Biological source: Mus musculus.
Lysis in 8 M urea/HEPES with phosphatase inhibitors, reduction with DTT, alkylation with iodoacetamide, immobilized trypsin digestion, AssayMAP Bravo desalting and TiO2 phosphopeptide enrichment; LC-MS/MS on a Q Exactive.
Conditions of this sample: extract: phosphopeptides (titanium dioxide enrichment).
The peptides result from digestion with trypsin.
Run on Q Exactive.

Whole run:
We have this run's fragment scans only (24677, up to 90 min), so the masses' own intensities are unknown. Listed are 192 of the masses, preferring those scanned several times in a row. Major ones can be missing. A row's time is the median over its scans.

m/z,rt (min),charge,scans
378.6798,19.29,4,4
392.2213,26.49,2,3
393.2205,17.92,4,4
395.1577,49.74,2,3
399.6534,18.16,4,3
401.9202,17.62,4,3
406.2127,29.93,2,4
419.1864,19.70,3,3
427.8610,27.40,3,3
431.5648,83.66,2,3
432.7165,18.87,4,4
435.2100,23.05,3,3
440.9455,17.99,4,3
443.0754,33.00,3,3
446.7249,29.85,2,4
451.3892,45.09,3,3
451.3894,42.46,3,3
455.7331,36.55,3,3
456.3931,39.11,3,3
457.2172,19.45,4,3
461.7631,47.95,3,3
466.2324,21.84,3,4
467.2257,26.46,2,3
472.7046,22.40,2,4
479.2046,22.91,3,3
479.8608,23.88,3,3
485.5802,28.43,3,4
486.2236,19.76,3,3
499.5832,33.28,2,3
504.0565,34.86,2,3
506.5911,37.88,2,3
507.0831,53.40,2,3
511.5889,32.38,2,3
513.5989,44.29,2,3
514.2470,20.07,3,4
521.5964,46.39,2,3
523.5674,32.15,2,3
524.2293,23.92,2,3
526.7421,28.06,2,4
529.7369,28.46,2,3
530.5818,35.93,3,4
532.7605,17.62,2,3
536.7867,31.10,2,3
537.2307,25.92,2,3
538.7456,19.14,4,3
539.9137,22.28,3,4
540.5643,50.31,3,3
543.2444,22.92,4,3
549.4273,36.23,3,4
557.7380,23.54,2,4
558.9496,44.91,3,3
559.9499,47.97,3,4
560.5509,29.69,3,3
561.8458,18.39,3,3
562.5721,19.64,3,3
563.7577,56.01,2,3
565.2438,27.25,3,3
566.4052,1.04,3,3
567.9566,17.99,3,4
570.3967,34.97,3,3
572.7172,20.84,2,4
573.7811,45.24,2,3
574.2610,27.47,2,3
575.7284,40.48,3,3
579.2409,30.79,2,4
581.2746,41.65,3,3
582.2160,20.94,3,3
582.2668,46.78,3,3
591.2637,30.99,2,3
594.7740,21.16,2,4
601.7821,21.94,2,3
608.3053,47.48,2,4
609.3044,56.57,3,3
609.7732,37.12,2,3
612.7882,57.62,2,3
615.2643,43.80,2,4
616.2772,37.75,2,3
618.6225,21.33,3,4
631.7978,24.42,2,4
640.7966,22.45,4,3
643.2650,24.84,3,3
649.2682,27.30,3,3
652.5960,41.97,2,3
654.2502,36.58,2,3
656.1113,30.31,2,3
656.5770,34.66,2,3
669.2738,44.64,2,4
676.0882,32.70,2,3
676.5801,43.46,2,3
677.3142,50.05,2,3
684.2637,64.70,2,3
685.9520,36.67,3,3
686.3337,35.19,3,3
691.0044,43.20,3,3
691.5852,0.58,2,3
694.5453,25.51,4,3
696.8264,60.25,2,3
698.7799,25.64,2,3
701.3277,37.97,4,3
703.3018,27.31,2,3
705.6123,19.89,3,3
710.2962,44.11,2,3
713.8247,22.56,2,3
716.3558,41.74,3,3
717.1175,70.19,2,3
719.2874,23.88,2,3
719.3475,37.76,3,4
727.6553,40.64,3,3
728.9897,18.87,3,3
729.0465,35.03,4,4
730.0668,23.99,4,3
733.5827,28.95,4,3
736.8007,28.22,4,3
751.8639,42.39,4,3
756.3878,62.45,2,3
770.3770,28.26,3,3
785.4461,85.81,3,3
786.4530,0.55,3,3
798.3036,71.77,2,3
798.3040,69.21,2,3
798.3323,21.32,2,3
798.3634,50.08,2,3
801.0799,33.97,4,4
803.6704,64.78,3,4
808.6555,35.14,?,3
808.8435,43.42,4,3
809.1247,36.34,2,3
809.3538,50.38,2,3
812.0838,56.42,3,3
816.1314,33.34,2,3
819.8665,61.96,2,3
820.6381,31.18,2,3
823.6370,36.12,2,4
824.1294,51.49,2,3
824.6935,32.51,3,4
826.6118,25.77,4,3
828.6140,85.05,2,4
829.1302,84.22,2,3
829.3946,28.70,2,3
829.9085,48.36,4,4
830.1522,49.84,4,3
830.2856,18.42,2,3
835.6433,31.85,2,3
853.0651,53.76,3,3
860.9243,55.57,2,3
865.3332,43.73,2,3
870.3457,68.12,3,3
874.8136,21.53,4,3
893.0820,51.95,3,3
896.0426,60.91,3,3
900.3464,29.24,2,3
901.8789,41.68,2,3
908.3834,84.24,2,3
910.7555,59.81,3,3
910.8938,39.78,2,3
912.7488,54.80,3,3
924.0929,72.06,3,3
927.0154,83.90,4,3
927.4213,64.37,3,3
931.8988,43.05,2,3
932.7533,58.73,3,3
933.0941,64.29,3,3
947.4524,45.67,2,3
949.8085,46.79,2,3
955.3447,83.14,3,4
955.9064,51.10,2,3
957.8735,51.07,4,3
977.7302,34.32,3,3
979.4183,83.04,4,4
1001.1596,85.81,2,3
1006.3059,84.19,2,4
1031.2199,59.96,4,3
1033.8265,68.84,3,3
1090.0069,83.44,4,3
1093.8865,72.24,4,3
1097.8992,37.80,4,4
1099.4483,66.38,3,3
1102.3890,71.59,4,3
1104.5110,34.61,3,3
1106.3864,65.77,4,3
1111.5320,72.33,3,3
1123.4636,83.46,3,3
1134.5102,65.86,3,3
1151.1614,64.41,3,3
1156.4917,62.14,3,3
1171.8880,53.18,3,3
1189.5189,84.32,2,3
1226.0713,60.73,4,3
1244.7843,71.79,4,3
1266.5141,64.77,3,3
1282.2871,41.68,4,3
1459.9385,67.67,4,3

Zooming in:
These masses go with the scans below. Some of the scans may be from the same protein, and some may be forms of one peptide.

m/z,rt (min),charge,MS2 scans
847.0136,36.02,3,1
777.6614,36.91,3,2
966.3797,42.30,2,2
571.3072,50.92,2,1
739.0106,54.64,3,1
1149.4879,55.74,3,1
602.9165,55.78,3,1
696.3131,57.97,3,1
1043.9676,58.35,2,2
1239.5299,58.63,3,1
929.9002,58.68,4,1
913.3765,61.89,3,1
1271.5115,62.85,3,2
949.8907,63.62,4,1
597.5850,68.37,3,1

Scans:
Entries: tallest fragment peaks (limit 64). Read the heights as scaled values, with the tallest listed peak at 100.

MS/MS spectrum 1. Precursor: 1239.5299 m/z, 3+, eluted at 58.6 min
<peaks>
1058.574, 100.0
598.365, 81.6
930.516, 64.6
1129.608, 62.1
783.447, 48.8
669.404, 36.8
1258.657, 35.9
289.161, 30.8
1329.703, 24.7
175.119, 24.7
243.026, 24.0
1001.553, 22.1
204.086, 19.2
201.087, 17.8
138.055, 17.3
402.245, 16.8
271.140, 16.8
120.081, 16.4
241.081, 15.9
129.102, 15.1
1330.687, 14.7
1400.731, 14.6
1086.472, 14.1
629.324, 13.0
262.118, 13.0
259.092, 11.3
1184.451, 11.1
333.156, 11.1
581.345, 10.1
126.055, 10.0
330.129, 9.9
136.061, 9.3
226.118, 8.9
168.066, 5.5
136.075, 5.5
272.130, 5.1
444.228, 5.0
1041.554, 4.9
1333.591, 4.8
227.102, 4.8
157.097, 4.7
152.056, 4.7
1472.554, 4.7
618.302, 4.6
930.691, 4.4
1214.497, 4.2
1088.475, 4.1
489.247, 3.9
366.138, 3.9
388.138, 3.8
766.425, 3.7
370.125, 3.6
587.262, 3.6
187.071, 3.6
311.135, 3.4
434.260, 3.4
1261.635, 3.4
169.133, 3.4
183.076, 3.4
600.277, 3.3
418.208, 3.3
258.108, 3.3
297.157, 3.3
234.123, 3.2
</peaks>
Matched peaks: 175.119 (y1 +R), 289.161 (y2 +N), 402.245 (y3 +I), 598.365 (y5 +PV), 669.404 (y6 +A), 783.447 (y7 +N), 930.516 (y8 +F), 1001.553 (y9 +A), 1058.574 (y10 +G), 1129.608 (y11 +A), 1258.657 (y12 +E), 1329.703 (y13 +A), 1400.731 (y14 +A), 157.097 (b2 +GV), 271.140 (b3 +N), 418.208 (b4 +F), 489.247 (b5 +A), 1333.591 (b12), 581.345 (y5-NH3), 766.425 (y7-NH3), 1041.554 (y10-NH3), 600.277 (b6-H2O), 129.102 (a2), 183.076 (internal-AE-H2O), 187.071 (internal-GE), 201.087 (internal-AE), 227.102 (internal-EP), 234.123 (internal-NF-CO), 241.081 (internal-EE-H2O), 258.108 (internal-EAG), 259.092 (internal-EE), 262.118 (internal-NF), 330.129 (internal-AEE), 333.156 (internal-NFA), 370.125 (internal-EEE-H2O), 388.138 (internal-EEE), 587.262 (internal-PMRSD), 120.081 (Imm-F)
Call: GVNFAEEPMRSDS[Phospho]ENGEEEEAAEAGAFNAPVINR
Probability: 90%
Next best: GVNFAEEPMRS[Phospho]DSENGEEEEAAEAGAFNAPVINR (confidence 5%)
Protein: cAMP-dependent protein kinase type II-beta regulatory subunit (Prkar2b, P31324)

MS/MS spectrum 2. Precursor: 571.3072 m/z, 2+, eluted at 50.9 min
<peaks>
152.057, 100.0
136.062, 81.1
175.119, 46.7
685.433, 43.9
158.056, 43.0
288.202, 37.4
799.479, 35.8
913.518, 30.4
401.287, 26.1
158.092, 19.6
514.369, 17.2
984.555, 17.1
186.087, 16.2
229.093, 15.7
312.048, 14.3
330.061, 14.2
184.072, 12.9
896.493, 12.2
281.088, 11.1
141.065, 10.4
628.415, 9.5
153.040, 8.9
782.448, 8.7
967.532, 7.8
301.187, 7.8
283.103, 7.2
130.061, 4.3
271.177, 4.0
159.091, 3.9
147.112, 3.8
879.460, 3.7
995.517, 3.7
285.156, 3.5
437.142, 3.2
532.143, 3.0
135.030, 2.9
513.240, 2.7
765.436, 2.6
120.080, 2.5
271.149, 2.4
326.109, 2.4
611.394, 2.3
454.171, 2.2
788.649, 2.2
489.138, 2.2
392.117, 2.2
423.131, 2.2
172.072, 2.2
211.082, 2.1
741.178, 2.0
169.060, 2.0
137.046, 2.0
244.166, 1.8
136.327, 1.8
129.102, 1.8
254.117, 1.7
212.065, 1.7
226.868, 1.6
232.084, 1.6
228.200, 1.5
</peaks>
Matched peaks: no assignments
Call: unknown

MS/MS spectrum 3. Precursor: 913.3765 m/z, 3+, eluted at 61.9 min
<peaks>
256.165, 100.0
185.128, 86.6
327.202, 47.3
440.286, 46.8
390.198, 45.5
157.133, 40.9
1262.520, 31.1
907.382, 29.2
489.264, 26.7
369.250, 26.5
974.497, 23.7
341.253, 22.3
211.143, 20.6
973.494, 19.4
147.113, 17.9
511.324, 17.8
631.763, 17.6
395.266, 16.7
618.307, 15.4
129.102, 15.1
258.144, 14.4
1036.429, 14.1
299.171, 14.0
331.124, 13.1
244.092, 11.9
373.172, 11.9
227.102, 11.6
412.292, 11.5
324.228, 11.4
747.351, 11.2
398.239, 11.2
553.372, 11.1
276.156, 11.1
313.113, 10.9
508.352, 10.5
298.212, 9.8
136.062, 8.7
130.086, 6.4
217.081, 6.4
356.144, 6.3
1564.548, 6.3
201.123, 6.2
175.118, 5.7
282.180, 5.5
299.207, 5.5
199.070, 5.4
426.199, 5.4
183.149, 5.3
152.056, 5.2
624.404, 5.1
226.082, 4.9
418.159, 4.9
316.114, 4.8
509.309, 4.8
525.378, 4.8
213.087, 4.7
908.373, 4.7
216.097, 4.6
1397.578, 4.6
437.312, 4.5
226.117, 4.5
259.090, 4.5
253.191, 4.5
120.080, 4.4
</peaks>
Matched peaks: 147.113 (y1 +K), 276.156 (y2 +E), 390.198 (y3 +N), 489.264 (y4 +V), 618.307 (y5 +E), 747.351 (y6 +E), 907.382 (y7 +C[Carbamidomethyl]), 1036.429 (y8 +E), 1262.520 (y10 +PE), 631.763 (y10^2+), 185.128 (b2 +LA), 256.165 (b3 +A), 369.250 (b4 +L), 440.286 (b5 +A), 553.372 (b6 +L), 624.404 (b7 +A), 129.102 (y1-H2O), 130.086 (y1-NH3), 258.144 (y2-H2O), 373.172 (y3-NH3), 157.133 (a2), 341.253 (a4), 412.292 (a5), 525.378 (a6), 199.070 (internal-SE-H2O), 216.097 (internal-EN-CO), 217.081 (internal-SE), 226.082 (internal-EN-H2O), 227.102 (internal-PE), 244.092 (internal-EN), 259.090 (internal-EE), 298.212 (internal-LAL), 313.113 (internal-SEN-H2O), 327.202 (internal-AALA), 331.124 (internal-SEN), 356.144 (internal-PEE), 418.159 (internal-SSEN)
Call: LAALALASSENSS[Phospho]T[Phospho]PEEC[Carbamidomethyl]EEVNEK
Probability: 15%
Next best: LAALALASSENS[Phospho]ST[Phospho]PEEC[Carbamidomethyl]EEVNEK (confidence 15%); LAALALAS[Phospho]SENSST[Phospho]PEEC[Carbamidomethyl]EEVNEK (confidence 10%); LAALALASS[Phospho]ENSST[Phospho]PEEC[Carbamidomethyl]EEVNEK (confidence 10%)
Protein: Nucleolar protein 56 (Nop56, Q9D6Z1), if the peptide is right

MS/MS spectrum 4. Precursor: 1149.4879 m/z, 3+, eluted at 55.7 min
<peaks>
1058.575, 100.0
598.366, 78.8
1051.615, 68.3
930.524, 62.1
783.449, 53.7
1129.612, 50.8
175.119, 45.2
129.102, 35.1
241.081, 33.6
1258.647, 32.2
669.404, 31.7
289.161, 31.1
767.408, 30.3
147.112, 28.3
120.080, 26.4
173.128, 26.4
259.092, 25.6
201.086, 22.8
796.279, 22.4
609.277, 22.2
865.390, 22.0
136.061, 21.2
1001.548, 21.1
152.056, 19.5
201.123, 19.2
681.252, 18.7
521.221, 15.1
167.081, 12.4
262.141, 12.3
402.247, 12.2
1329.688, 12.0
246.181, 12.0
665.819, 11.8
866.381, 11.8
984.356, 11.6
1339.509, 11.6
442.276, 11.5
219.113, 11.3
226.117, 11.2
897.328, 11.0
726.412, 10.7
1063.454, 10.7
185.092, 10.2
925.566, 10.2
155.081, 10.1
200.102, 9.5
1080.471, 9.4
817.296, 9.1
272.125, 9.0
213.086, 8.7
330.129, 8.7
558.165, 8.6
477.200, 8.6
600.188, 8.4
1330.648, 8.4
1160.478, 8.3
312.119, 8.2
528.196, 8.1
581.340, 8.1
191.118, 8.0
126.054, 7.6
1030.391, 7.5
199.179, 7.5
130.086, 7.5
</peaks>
Against scan 1, the neutral mass is about 270.13 Da lighter. Recurring here: scan 1's y6, y7, y8, y9, y10, y11, y12 and y13. Shifted by that mass: scan 1's b12 to 1063.454 (b9 here).
Matched peaks: 175.119 (y1 +R), 289.161 (y2 +N), 402.247 (y3 +I), 598.366 (y5 +PV), 669.404 (y6 +A), 783.449 (y7 +N), 930.524 (y8 +F), 1001.548 (y9 +A), 1058.575 (y10 +G), 1129.612 (y11 +A), 1258.647 (y12 +E), 1329.688 (y13 +A), 219.113 (b2 +FA), 477.200 (b4 +EE), 1063.454 (b9), 581.340 (y5-NH3), 191.118 (a2), 200.102 (internal-AGA), 201.086 (internal-AE), 241.081 (internal-EE-H2O), 259.092 (internal-EE), 272.125 (internal-EAA), 312.119 (internal-AEE-H2O), 330.129 (internal-AEE), 120.080 (Imm-F)
Call: FAEEPMRSDS[Phospho]ENGEEEEAAEAGAFNAPVINR
Probability: 90%
Next best: FAEEPMRS[Phospho]DSENGEEEEAAEAGAFNAPVINR (confidence 5%)
Protein: cAMP-dependent protein kinase type II-beta regulatory subunit (Prkar2b, P31324)

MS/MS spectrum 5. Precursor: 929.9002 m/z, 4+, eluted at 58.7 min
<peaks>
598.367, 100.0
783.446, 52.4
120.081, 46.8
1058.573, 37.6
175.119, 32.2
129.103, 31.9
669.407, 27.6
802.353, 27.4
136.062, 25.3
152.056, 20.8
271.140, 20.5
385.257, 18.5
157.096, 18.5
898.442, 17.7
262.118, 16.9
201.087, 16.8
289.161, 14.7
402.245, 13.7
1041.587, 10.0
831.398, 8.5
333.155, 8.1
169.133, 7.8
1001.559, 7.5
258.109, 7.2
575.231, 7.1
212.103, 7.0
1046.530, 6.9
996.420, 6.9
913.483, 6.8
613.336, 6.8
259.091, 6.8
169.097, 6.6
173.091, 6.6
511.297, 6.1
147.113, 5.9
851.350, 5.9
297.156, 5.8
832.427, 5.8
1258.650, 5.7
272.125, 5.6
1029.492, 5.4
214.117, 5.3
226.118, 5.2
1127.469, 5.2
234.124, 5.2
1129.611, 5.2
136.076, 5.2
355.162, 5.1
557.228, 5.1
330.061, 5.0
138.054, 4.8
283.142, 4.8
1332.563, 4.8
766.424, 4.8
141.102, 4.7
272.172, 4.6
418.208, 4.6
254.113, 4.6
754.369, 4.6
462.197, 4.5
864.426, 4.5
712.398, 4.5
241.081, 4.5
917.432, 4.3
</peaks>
Matched peaks: 175.119 (y1 +R), 289.161 (y2 +N), 402.245 (y3 +I), 598.367 (y5 +PV), 669.407 (y6 +A), 783.446 (y7 +N), 1001.559 (y9 +AF), 1058.573 (y10 +G), 1129.611 (y11 +A), 1258.650 (y12 +E), 157.096 (b2 +GV), 271.140 (b3 +N), 418.208 (b4 +F), 766.424 (y7-NH3), 913.483 (y8-NH3), 254.113 (b3-NH3), 129.103 (a2), 141.102 (internal-AP-CO), 169.097 (internal-AP), 173.091 (internal-AE-CO), 201.087 (internal-AE), 214.117 (internal-VN), 234.124 (internal-NF-CO), 241.081 (internal-EE-H2O), 258.109 (internal-EAG), 259.091 (internal-EE), 262.118 (internal-NF), 272.125 (internal-EAA), 283.142 (internal-NAP), 333.155 (internal-NFA), 462.197 (internal-NFAE), 120.081 (Imm-F)
Call: GVNFAEEPMRSDS[Phospho]ENGEEEEAAEAGAFNAPVINR
Probability: 45%
Next best: GVNFAEEPMRS[Phospho]DSENGEEEEAAEAGAFNAPVINR (confidence 45%)
Protein: cAMP-dependent protein kinase type II-beta regulatory subunit (Prkar2b, P31324)

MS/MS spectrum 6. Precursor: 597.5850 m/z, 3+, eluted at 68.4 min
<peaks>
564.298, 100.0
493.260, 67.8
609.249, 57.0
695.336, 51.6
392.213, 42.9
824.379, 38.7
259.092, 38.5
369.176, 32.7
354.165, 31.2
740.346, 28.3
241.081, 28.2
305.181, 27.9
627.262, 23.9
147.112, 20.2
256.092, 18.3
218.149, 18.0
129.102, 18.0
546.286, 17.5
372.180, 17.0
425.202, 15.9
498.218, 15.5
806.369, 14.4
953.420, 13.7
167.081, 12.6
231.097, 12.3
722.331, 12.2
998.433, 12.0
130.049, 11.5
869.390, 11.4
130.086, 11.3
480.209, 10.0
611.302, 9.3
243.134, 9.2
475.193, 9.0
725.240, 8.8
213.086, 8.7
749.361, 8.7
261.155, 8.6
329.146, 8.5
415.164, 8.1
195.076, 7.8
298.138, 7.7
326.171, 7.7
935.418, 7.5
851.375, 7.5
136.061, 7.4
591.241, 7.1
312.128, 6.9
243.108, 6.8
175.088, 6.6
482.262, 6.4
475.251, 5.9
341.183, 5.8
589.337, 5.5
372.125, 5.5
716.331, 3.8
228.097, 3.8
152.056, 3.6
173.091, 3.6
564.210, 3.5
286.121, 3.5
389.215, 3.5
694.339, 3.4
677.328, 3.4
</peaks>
Matched peaks: 147.112 (y1 +K), 218.149 (y2 +A), 305.181 (y3 +S), 392.213 (y4 +S), 493.260 (y5 +T), 564.298 (y6 +A), 695.336 (y7 +M), 824.379 (y8 +E), 953.420 (y9 +E), 259.092 (b2 +EE), 725.240 (b6), 129.102 (y1-H2O), 130.086 (y1-NH3), 475.251 (y5-H2O), 546.286 (y6-H2O), 677.328 (y7-H2O), 806.369 (y8-H2O), 935.418 (y9-H2O), 241.081 (b2-H2O), 354.165 (b3-H2O), 425.202 (b4-H2O), 627.262 (b6-H3PO4), 740.346 (b7-H3PO4), 869.390 (b8-H3PO4), 998.433 (b9-H3PO4), 231.097 (a2), 173.091 (internal-AT), 243.134 (internal-EL)
Call: EELAS[Phospho]DLEEMATSSAK
Probability: 99%
Next best: none
Protein: Nucleolar protein 56 (Nop56, Q9D6Z1)

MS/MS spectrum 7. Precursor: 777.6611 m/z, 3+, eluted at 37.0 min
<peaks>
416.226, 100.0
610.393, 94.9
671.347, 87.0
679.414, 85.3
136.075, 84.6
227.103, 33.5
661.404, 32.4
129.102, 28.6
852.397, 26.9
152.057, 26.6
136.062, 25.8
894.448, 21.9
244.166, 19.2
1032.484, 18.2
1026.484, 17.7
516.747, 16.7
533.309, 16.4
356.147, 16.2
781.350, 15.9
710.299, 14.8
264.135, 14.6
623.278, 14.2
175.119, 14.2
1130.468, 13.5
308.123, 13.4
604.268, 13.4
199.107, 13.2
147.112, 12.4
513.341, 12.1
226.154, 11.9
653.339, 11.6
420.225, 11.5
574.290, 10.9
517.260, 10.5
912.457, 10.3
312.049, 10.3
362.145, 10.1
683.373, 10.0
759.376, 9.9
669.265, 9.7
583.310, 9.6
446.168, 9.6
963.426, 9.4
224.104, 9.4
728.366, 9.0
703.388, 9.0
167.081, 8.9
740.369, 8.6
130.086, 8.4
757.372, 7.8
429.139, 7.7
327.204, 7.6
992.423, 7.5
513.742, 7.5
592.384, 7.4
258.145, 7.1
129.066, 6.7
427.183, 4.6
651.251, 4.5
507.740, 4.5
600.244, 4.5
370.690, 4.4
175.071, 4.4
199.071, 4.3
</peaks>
Matched peaks: 147.112 (y1 +K), 244.166 (y2 +P), 623.278 (y5 +PTT[Phospho]), 781.350 (y7 +AS), 852.397 (y8 +A), 604.268 (y11^2+ +PEE), 175.071 (b2 +SS), 757.372 (b7), 129.102 (y1-H2O), 130.086 (y1-NH3), 226.154 (y2-H2O), 327.204 (y3-H3PO4), 683.373 (y7-H3PO4), 963.426 (y9-H2O), 1026.484 (b10-H3PO4), 513.742 (b10-H3PO4^2+)
Call: SSPKEEVAS[Phospho]EPEEAASPTT[Phospho]PK
Probability: 85%
Next best: SSPKEEVAS[Phospho]EPEEAASPT[Phospho]TPK (confidence 5%)
Protein: Nucleolar protein 56 (Nop56, Q9D6Z1)

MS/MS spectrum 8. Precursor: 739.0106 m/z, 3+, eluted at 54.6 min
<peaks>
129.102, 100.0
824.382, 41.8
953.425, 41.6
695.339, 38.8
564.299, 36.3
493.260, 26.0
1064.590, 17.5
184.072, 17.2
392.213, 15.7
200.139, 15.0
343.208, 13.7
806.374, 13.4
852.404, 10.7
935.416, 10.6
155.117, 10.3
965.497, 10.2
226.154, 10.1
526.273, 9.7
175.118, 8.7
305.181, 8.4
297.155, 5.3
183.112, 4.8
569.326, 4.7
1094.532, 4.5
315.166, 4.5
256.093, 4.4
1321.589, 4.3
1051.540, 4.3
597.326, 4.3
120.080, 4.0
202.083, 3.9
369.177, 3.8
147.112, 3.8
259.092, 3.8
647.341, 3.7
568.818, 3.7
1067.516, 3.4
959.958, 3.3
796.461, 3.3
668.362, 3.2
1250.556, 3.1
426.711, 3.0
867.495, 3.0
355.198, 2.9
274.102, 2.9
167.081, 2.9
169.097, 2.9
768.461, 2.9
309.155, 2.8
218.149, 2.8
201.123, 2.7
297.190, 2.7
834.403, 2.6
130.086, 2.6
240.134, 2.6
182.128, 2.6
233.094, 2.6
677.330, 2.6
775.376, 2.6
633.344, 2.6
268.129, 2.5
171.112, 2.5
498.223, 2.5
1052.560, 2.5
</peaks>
Against scan 6, this peptide measures about 424.28 Da heavier. Recurring here: that scan's y2, y3, y4, y5, y6, y7, y8 and y9.
Matched peaks: 147.112 (y1 +K), 218.149 (y2 +A), 305.181 (y3 +S), 392.213 (y4 +S), 493.260 (y5 +T), 564.299 (y6 +A), 695.339 (y7 +M), 824.382 (y8 +E), 953.425 (y9 +E), 200.139 (b2 +KA), 297.190 (b3 +P), 796.461 (b7), 867.495 (b8 +A), 129.102 (y1-H2O), 130.086 (y1-NH3), 201.123 (y2-NH3), 677.330 (y7-H2O), 806.374 (y8-H2O), 935.416 (y9-H2O), 1250.556 (y12-H3PO4), 1321.589 (y13-H3PO4), 182.128 (b2-H2O), 183.112 (b2-NH3), 1051.540 (b10-H3PO4), 526.273 (b10-H3PO4^2+), 647.341 (b12-H3PO4^2+), 768.461 (a7), 169.097 (internal-AP), 226.154 (internal-PK), 259.092 (internal-EE), 355.198 (internal-PKE), 597.326 (internal-PKEEL), 668.362 (internal-PKEELA)
Call: KAPKEELAS[Phospho]DLEEMATSSAK
Probability: 99%
Next best: none
Protein: Nucleolar protein 56 (Nop56, Q9D6Z1)

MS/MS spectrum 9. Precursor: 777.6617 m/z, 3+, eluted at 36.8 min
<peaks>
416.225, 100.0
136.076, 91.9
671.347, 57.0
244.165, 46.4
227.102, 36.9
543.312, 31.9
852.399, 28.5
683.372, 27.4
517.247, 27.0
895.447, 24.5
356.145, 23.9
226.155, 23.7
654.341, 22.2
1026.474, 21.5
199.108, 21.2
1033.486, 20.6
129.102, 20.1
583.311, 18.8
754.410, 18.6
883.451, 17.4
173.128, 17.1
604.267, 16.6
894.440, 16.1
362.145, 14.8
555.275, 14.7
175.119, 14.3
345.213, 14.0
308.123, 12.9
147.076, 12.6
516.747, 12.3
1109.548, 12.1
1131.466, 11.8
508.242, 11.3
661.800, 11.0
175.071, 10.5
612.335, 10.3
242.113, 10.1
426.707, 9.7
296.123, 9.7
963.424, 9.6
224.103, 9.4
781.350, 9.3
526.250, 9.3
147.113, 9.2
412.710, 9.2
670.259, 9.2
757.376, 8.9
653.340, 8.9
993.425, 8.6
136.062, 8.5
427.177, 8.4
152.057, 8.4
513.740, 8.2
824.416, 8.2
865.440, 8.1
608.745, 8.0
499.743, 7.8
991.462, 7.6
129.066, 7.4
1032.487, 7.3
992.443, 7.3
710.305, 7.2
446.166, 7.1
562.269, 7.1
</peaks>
The same precursor as scan 7 and at about the same time. A modification may sit on another residue here, which would move the fragments between the two sites. Recurring here: that scan's b2, b7, y1, y2, y7 and y11^2+.
Matched peaks: 147.113 (y1 +K), 244.165 (y2 +P), 345.213 (y3 +T), 543.312 (y5 +PT), 710.305 (y6 +S[Phospho]), 781.350 (y7 +A), 604.267 (y11^2+), 175.071 (b2 +SS), 757.376 (b7), 129.102 (y1-H2O), 226.155 (y2-H2O), 612.335 (y6-H3PO4), 683.372 (y7-H3PO4), 754.410 (y8-H3PO4), 883.451 (y9-H3PO4), 963.424 (y9-H2O), 1109.548 (y11-H3PO4), 555.275 (y11-H3PO4^2+), 1026.474 (b10-H3PO4), 513.740 (b10-H3PO4^2+), 562.269 (b11-H3PO4^2+), 147.076 (a2), 356.145 (internal-EPE), 583.311 (internal-PKEEV), 654.341 (internal-PKEEVA)
Call: SSPKEEVAS[Phospho]EPEEAAS[Phospho]PTTPK
Probability: 98%
Next best: none
Protein: Nucleolar protein 56 (Nop56, Q9D6Z1)

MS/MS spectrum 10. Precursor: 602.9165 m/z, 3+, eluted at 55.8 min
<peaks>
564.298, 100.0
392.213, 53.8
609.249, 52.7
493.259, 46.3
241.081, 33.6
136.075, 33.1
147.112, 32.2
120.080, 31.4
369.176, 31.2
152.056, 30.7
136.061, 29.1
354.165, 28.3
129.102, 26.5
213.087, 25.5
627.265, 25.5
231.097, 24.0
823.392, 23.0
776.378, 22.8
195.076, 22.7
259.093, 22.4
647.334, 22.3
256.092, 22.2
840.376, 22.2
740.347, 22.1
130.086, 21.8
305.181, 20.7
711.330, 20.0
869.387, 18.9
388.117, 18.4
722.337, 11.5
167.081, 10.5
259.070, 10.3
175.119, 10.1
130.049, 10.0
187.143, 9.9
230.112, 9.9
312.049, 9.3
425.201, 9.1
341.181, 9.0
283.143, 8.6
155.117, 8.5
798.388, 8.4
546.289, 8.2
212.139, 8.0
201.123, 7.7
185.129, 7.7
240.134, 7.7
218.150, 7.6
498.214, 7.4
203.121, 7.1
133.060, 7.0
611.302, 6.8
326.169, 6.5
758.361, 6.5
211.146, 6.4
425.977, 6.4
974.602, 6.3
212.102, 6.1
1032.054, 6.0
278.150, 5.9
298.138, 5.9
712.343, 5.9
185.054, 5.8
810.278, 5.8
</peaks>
Against scan 6, this peptide measures about 15.99 Da heavier. The peaks in common include that scan's b2, y1, y2, y3, y4, y5 and y6. Moved by the same mass: that scan's y7 to 711.330, y8 to 840.376.
Matched peaks: 147.112 (y1 +K), 218.150 (y2 +A), 305.181 (y3 +S), 392.213 (y4 +S), 493.259 (y5 +T), 564.298 (y6 +A), 711.330 (y7 +M[Oxidation]), 840.376 (y8 +E), 259.093 (b2 +EE), 129.102 (y1-H2O), 130.086 (y1-NH3), 201.123 (y2-NH3), 546.289 (y6-H2O), 647.334 (y7-CH4SO), 776.378 (y8-CH4SO), 241.081 (b2-H2O), 354.165 (b3-H2O), 425.201 (b4-H2O), 627.265 (b6-H3PO4), 740.347 (b7-H3PO4), 869.387 (b8-H3PO4), 231.097 (a2), 185.129 (internal-LA)
Call: EELAS[Phospho]DLEEM[Oxidation]ATSSAK
Probability: 99%
Next best: none
Protein: Nucleolar protein 56 (Nop56, Q9D6Z1)

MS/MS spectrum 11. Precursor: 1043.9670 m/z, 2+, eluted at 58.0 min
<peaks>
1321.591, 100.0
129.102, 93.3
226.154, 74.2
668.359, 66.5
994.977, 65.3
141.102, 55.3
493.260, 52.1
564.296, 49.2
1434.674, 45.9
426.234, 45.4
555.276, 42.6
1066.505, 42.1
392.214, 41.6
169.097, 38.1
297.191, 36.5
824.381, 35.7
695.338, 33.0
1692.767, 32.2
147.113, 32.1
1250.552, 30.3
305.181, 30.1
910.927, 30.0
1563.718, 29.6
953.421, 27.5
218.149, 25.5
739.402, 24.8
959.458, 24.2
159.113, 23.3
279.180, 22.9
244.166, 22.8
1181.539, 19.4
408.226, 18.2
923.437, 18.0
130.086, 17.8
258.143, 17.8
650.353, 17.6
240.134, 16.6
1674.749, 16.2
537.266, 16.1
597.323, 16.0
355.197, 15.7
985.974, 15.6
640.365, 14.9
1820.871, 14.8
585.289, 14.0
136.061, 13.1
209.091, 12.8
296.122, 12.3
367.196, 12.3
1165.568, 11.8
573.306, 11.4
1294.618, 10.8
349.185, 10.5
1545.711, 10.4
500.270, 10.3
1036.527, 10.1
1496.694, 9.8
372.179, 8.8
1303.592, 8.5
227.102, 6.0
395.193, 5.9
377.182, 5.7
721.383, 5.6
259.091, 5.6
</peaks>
Against scan 8, this peptide measures about 128.09 Da lighter. Shared peaks include scan 8's y2, y3, y4, y5, y6, y7, y8 and y9. Shifted by that mass: that scan's b3 to 169.097 (b2 here), b7 to 668.359 (b6 here), b8 to 739.402 (b7 here).
Matched peaks: 147.113 (y1 +K), 218.149 (y2 +A), 305.181 (y3 +S), 392.214 (y4 +S), 493.260 (y5 +T), 564.296 (y6 +A), 695.338 (y7 +M), 824.381 (y8 +E), 953.421 (y9 +E), 1066.505 (y10 +L), 1181.539 (y11 +D), 169.097 (b2 +AP), 297.191 (b3 +K), 426.234 (b4 +E), 555.276 (b5 +E), 668.359 (b6 +L), 739.402 (b7 +A), 129.102 (y1-H2O), 130.086 (y1-NH3), 1250.552 (y12-H3PO4), 1321.591 (y13-H3PO4), 1434.674 (y14-H3PO4), 1563.718 (y15-H3PO4), 1692.767 (y16-H3PO4), 910.927 (y17-H3PO4^2+), 959.458 (y18-H3PO4^2+), 279.180 (b3-H2O), 408.226 (b4-H2O), 537.266 (b5-H2O), 650.353 (b6-H2O), 721.383 (b7-H2O), 923.437 (b9-H3PO4), 1036.527 (b10-H3PO4), 1165.568 (b11-H3PO4), 1294.618 (b12-H3PO4), 1496.694 (b14-H3PO4), 141.102 (a2), 640.365 (a6), 994.977 (precursor-H3PO4^2+), 226.154 (internal-PK), 240.134 (internal-KE-H2O), 258.143 (internal-KE), 259.091 (internal-EE), 355.197 (internal-PKE), 372.179 (internal-EEL), 500.270 (internal-KEEL), 597.323 (internal-PKEEL)
Call: APKEELAS[Phospho]DLEEMATSSAK
Probability: 99%
Next best: none
Protein: Nucleolar protein 56 (Nop56, Q9D6Z1)

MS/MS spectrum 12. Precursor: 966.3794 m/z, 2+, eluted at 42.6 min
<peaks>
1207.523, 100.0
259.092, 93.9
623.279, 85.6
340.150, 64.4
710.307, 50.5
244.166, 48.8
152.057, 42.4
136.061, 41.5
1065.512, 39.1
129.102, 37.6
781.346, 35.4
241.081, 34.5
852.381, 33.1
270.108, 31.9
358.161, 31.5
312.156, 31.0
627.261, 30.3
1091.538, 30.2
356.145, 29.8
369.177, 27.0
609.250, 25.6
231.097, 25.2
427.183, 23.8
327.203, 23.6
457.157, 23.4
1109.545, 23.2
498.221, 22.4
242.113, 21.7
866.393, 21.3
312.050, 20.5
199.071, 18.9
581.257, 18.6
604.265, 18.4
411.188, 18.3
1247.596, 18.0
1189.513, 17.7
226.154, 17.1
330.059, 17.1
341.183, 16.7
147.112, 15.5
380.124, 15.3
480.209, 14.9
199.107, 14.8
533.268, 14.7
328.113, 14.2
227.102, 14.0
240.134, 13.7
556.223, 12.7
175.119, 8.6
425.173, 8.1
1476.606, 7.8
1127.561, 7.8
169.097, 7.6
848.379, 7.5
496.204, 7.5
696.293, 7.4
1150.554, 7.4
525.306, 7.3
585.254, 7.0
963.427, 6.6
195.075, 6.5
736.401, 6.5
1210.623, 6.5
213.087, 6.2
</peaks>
Relative to scan 7, this peptide measures about 399.22 Da lighter. Recurring here: scan 7's y1, y2, y5, y7, y8 and y11^2+. Shifted by that mass: that scan's b7 to 358.161 (b3 here).
Matched peaks: 147.112 (y1 +K), 244.166 (y2 +P), 623.279 (y5 +PTT[Phospho]), 710.307 (y6 +S), 781.346 (y7 +A), 852.381 (y8 +A), 1207.523 (y11 +PEE), 604.265 (y11^2+), 259.092 (b2 +EE), 358.161 (b3 +V), 129.102 (y1-H2O), 226.154 (y2-H2O), 327.203 (y3-H3PO4), 525.306 (y5-H3PO4), 963.427 (y9-H2O), 1109.545 (y11-H3PO4), 1189.513 (y11-H2O), 241.081 (b2-H2O), 340.150 (b3-H2O), 411.188 (b4-H2O), 498.221 (b5-H3PO4), 627.261 (b6-H3PO4), 231.097 (a2), 199.107 (internal-PT), 227.102 (internal-EP), 356.145 (internal-EPE), 380.124 (internal-PTT[Phospho]), 427.183 (internal-PEEA), 585.254 (internal-PEEAAS)
Call: EEVAS[Phospho]EPEEAASPTT[Phospho]PK
Probability: 98%
Next best: none
Protein: Nucleolar protein 56 (Nop56, Q9D6Z1)

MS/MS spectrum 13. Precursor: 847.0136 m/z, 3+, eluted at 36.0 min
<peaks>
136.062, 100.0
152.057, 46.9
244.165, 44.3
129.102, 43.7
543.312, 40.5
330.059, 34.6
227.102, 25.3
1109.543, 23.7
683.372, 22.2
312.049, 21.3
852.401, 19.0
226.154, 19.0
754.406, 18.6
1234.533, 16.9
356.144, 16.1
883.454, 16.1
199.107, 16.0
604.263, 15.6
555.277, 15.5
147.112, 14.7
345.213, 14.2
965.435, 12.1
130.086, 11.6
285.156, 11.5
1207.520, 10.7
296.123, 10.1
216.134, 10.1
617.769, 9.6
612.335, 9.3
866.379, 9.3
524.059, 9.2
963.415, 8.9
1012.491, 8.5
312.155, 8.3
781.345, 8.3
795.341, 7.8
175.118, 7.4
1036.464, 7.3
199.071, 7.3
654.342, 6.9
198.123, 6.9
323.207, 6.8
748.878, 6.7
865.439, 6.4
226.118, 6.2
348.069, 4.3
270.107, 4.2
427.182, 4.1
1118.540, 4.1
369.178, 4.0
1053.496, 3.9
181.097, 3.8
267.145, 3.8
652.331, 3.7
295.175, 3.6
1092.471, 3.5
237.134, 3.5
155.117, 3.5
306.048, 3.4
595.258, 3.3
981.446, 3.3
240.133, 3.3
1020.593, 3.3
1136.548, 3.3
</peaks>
Against scan 9, the neutral mass is about 208.06 Da heavier. The peaks in common include scan 9's y1, y2, y3, y5, y7 and y11^2+. Moved by the same mass: that scan's b7 to 965.435 (b8 here).
Matched peaks: 147.112 (y1 +K), 244.165 (y2 +P), 345.213 (y3 +T), 543.312 (y5 +PT), 781.345 (y7 +AS[Phospho]), 1207.520 (y11), 604.263 (y11^2+), 216.134 (b2 +KS), 965.435 (b8), 1036.464 (b9 +A), 129.102 (y1-H2O), 130.086 (y1-NH3), 226.154 (y2-H2O), 612.335 (y6-H3PO4), 683.372 (y7-H3PO4), 754.406 (y8-H3PO4), 883.454 (y9-H3PO4), 963.415 (y9-H2O), 1012.491 (y10-H3PO4), 1092.471 (y10-H2O), 1109.543 (y11-H3PO4), 555.277 (y11-H3PO4^2+), 595.258 (y11-H2O^2+), 198.123 (b2-H2O), 199.107 (b2-NH3), 285.156 (b3-H3PO4), 1234.533 (b11-H3PO4), 617.769 (b11-H3PO4^2+), 795.341 (b14-H3PO4^2+), 227.102 (internal-EP), 356.144 (internal-EPE), 427.182 (internal-PEEA), 654.342 (internal-PKEEVA)
Call: KSS[Phospho]PKEEVAS[Phospho]EPEEAAS[Phospho]PTTPK
Probability: 95%
Next best: none
Protein: Nucleolar protein 56 (Nop56, Q9D6Z1)

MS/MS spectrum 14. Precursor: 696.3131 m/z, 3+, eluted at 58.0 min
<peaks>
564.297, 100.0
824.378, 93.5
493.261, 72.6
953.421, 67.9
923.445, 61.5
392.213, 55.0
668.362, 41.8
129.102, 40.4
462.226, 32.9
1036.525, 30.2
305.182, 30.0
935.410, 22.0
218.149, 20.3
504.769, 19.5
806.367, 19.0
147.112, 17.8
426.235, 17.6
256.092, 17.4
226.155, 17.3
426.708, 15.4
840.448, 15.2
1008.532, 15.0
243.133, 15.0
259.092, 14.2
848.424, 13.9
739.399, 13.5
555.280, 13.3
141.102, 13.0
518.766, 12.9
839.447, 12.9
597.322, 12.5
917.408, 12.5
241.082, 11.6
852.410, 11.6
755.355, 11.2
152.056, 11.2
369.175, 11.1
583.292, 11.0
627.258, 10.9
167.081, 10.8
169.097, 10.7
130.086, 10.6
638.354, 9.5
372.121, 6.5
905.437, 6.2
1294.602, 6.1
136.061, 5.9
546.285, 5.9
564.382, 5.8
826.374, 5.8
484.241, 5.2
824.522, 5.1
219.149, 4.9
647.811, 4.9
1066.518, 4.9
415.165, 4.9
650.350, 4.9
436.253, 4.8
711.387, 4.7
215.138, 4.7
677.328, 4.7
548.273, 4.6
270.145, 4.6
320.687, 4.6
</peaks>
Same neutral mass as scan 11, in a different charge state and at about the same time. Shared peaks include scan 11's y2, y3, y4, y5, y6, y8, y9 and y10.
Matched peaks: 147.112 (y1 +K), 218.149 (y2 +A), 305.182 (y3 +S), 392.213 (y4 +S), 493.261 (y5 +T), 564.297 (y6 +A), 824.378 (y8 +EM), 953.421 (y9 +E), 1066.518 (y10 +L), 169.097 (b2 +AP), 426.235 (b4 +KE), 555.280 (b5 +E), 668.362 (b6 +L), 739.399 (b7 +A), 129.102 (y1-H2O), 130.086 (y1-NH3), 546.285 (y6-H2O), 677.328 (y7-H2O), 806.367 (y8-H2O), 650.350 (b6-H2O), 923.445 (b9-H3PO4), 462.226 (b9-H3PO4^2+), 1036.525 (b10-H3PO4), 518.766 (b10-H3PO4^2+), 583.292 (b11-H3PO4^2+), 1294.602 (b12-H3PO4), 647.811 (b12-H3PO4^2+), 141.102 (a2), 215.138 (internal-EL-CO), 226.155 (internal-PK), 241.082 (internal-EE-H2O), 243.133 (internal-EL), 259.092 (internal-EE), 484.241 (internal-PKEE), 597.322 (internal-PKEEL)
Call: APKEELAS[Phospho]DLEEMATSSAK
Probability: 99%
Next best: none
Protein: Nucleolar protein 56 (Nop56, Q9D6Z1)

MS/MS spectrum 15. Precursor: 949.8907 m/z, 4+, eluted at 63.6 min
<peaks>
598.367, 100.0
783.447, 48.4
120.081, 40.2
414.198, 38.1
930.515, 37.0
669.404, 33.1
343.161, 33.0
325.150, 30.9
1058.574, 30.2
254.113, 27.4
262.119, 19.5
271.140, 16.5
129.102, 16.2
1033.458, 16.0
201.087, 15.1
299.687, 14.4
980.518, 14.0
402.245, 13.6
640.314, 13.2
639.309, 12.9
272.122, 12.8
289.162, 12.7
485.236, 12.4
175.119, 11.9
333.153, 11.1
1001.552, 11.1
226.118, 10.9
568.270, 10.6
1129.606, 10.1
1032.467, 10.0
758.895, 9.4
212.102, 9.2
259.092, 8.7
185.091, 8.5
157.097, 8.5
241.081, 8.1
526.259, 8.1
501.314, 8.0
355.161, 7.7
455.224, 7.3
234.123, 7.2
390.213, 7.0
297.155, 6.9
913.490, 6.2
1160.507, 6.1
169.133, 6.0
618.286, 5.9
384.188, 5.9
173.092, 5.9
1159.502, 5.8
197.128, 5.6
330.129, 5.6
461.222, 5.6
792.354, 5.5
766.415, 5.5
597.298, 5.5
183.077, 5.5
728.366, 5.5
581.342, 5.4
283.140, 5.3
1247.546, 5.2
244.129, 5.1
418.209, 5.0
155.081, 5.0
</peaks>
Relative to scan 1, the neutral mass is about 79.97 Da heavier. Shared peaks include scan 1's y3, y5, y6, y7, y8, y9, y10 and y11.
Matched peaks: 175.119 (y1 +R), 289.162 (y2 +N), 402.245 (y3 +I), 501.314 (y4 +V), 598.367 (y5 +P), 299.687 (y5^2+), 669.404 (y6 +A), 783.447 (y7 +N), 930.515 (y8 +F), 1001.552 (y9 +A), 1058.574 (y10 +G), 1129.606 (y11 +A), 157.097 (b2 +GV), 271.140 (b3 +N), 418.209 (b4 +F), 618.286 (b6 +AE), 581.342 (y5-NH3), 766.415 (y7-NH3), 913.490 (y8-NH3), 254.113 (b3-NH3), 129.102 (a2), 390.213 (a4), 169.133 (internal-PV-CO), 173.092 (internal-AE-CO), 183.077 (internal-AE-H2O), 197.128 (internal-PV), 201.087 (internal-AE), 234.123 (internal-NF-CO), 241.081 (internal-EE-H2O), 259.092 (internal-EE), 262.119 (internal-NF), 272.122 (internal-EAA), 283.140 (internal-NAP), 330.129 (internal-AEE), 333.153 (internal-NFA), 343.161 (internal-AAEA), 120.081 (Imm-F)
Call: GVNFAEEPMRS[Phospho]DS[Phospho]ENGEEEEAAEAGAFNAPVINR
Probability: 90%
Next best: none
Protein: cAMP-dependent protein kinase type II-beta regulatory subunit (Prkar2b, P31324)

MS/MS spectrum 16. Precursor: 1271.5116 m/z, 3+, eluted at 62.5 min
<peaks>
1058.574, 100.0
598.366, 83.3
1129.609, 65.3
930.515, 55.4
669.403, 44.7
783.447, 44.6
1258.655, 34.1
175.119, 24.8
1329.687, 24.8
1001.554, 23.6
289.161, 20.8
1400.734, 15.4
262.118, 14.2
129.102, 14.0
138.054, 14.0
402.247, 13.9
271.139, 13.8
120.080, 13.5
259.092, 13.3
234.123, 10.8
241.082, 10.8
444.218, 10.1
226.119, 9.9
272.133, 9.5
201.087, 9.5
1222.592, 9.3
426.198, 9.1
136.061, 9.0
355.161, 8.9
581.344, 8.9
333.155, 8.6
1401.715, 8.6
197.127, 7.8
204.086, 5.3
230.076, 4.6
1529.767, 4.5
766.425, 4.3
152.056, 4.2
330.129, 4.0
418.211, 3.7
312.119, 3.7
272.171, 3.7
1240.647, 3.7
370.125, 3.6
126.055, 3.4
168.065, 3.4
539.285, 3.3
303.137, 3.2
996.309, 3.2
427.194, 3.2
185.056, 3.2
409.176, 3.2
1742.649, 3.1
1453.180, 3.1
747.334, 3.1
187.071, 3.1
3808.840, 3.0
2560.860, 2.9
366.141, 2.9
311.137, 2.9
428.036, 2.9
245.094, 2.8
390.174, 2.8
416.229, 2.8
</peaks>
Relative to scan 15, this peptide measures about 15.98 Da heavier. Recurring here: scan 15's y3, y5, y6, y7, y8, y9, y10 and y11.
Matched peaks: 175.119 (y1 +R), 289.161 (y2 +N), 402.247 (y3 +I), 598.366 (y5 +PV), 669.403 (y6 +A), 783.447 (y7 +N), 930.515 (y8 +F), 1001.554 (y9 +A), 1058.574 (y10 +G), 1129.609 (y11 +A), 1258.655 (y12 +E), 1329.687 (y13 +A), 1400.734 (y14 +A), 1529.767 (y15 +E), 271.139 (b3 +GVN), 418.211 (b4 +F), 747.334 (b7 +AEE), 272.133 (y2-NH3), 581.344 (y5-NH3), 766.425 (y7-NH3), 1240.647 (y12-H2O), 129.102 (a2), 187.071 (internal-GE), 197.127 (internal-PV), 201.087 (internal-AE), 234.123 (internal-NF-CO), 241.082 (internal-EE-H2O), 245.094 (internal-PM[Oxidation]), 259.092 (internal-EE), 262.118 (internal-NF), 312.119 (internal-AEE-H2O), 330.129 (internal-AEE), 333.155 (internal-NFA), 390.174 (internal-GAFN), 120.080 (Imm-F)
Call: GVNFAEEPM[Oxidation]RS[Phospho]DS[Phospho]ENGEEEEAAEAGAFNAPVINR
Probability: 90%
Next best: none
Protein: cAMP-dependent protein kinase type II-beta regulatory subunit (Prkar2b, P31324)

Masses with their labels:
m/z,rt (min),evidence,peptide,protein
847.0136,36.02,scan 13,KSS[Phospho]PKEEVAS[Phospho]EPEEAAS[Phospho]PTTPK,Nop56
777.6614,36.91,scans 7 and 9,SSPKEEVAS[Phospho]EPEEAAS[Phospho]PTTPK,Nop56
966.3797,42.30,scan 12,EEVAS[Phospho]EPEEAASPTT[Phospho]PK,Nop56
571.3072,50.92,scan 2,no label,-
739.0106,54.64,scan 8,KAPKEELAS[Phospho]DLEEMATSSAK,Nop56
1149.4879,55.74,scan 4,FAEEPMRSDS[Phospho]ENGEEEEAAEAGAFNAPVINR (site uncertain),Prkar2b
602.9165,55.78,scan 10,EELAS[Phospho]DLEEM[Oxidation]ATSSAK,Nop56
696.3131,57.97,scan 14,APKEELAS[Phospho]DLEEMATSSAK,Nop56
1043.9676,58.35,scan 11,APKEELAS[Phospho]DLEEMATSSAK,Nop56
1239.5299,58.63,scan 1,GVNFAEEPMRSDS[Phospho]ENGEEEEAAEAGAFNAPVINR (site uncertain),Prkar2b
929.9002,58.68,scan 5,GVNFAEEPMRSDS[Phospho]ENGEEEEAAEAGAFNAPVINR (site uncertain),Prkar2b
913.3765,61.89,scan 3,LAALALASSENSS[Phospho]T[Phospho]PEEC[Carbamidomethyl]EEVNEK (only a guess),"Nop56, if the peptide is right"
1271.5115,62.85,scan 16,GVNFAEEPM[Oxidation]RS[Phospho]DS[Phospho]ENGEEEEAAEAGAFNAPVINR,Prkar2b
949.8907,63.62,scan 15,GVNFAEEPMRS[Phospho]DS[Phospho]ENGEEEEAAEAGAFNAPVINR,Prkar2b
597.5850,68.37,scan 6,EELAS[Phospho]DLEEMATSSAK,Nop56

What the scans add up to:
- Scans 1, 4, 5, 15 and 16: 2 peptides of cAMP-dependent protein kinase type II-beta regulatory subunit (Prkar2b, P31324). These scans cover residues 73-106 of its 416 residues.
- Scans 6, 7, 8, 9, 10, 11, 12, 13 and 14: 6 peptides of Nucleolar protein 56 (Nop56, Q9D6Z1). These scans cover residues 505-524 and 527-548 of its 580 residues. Scan 3 may belong here too.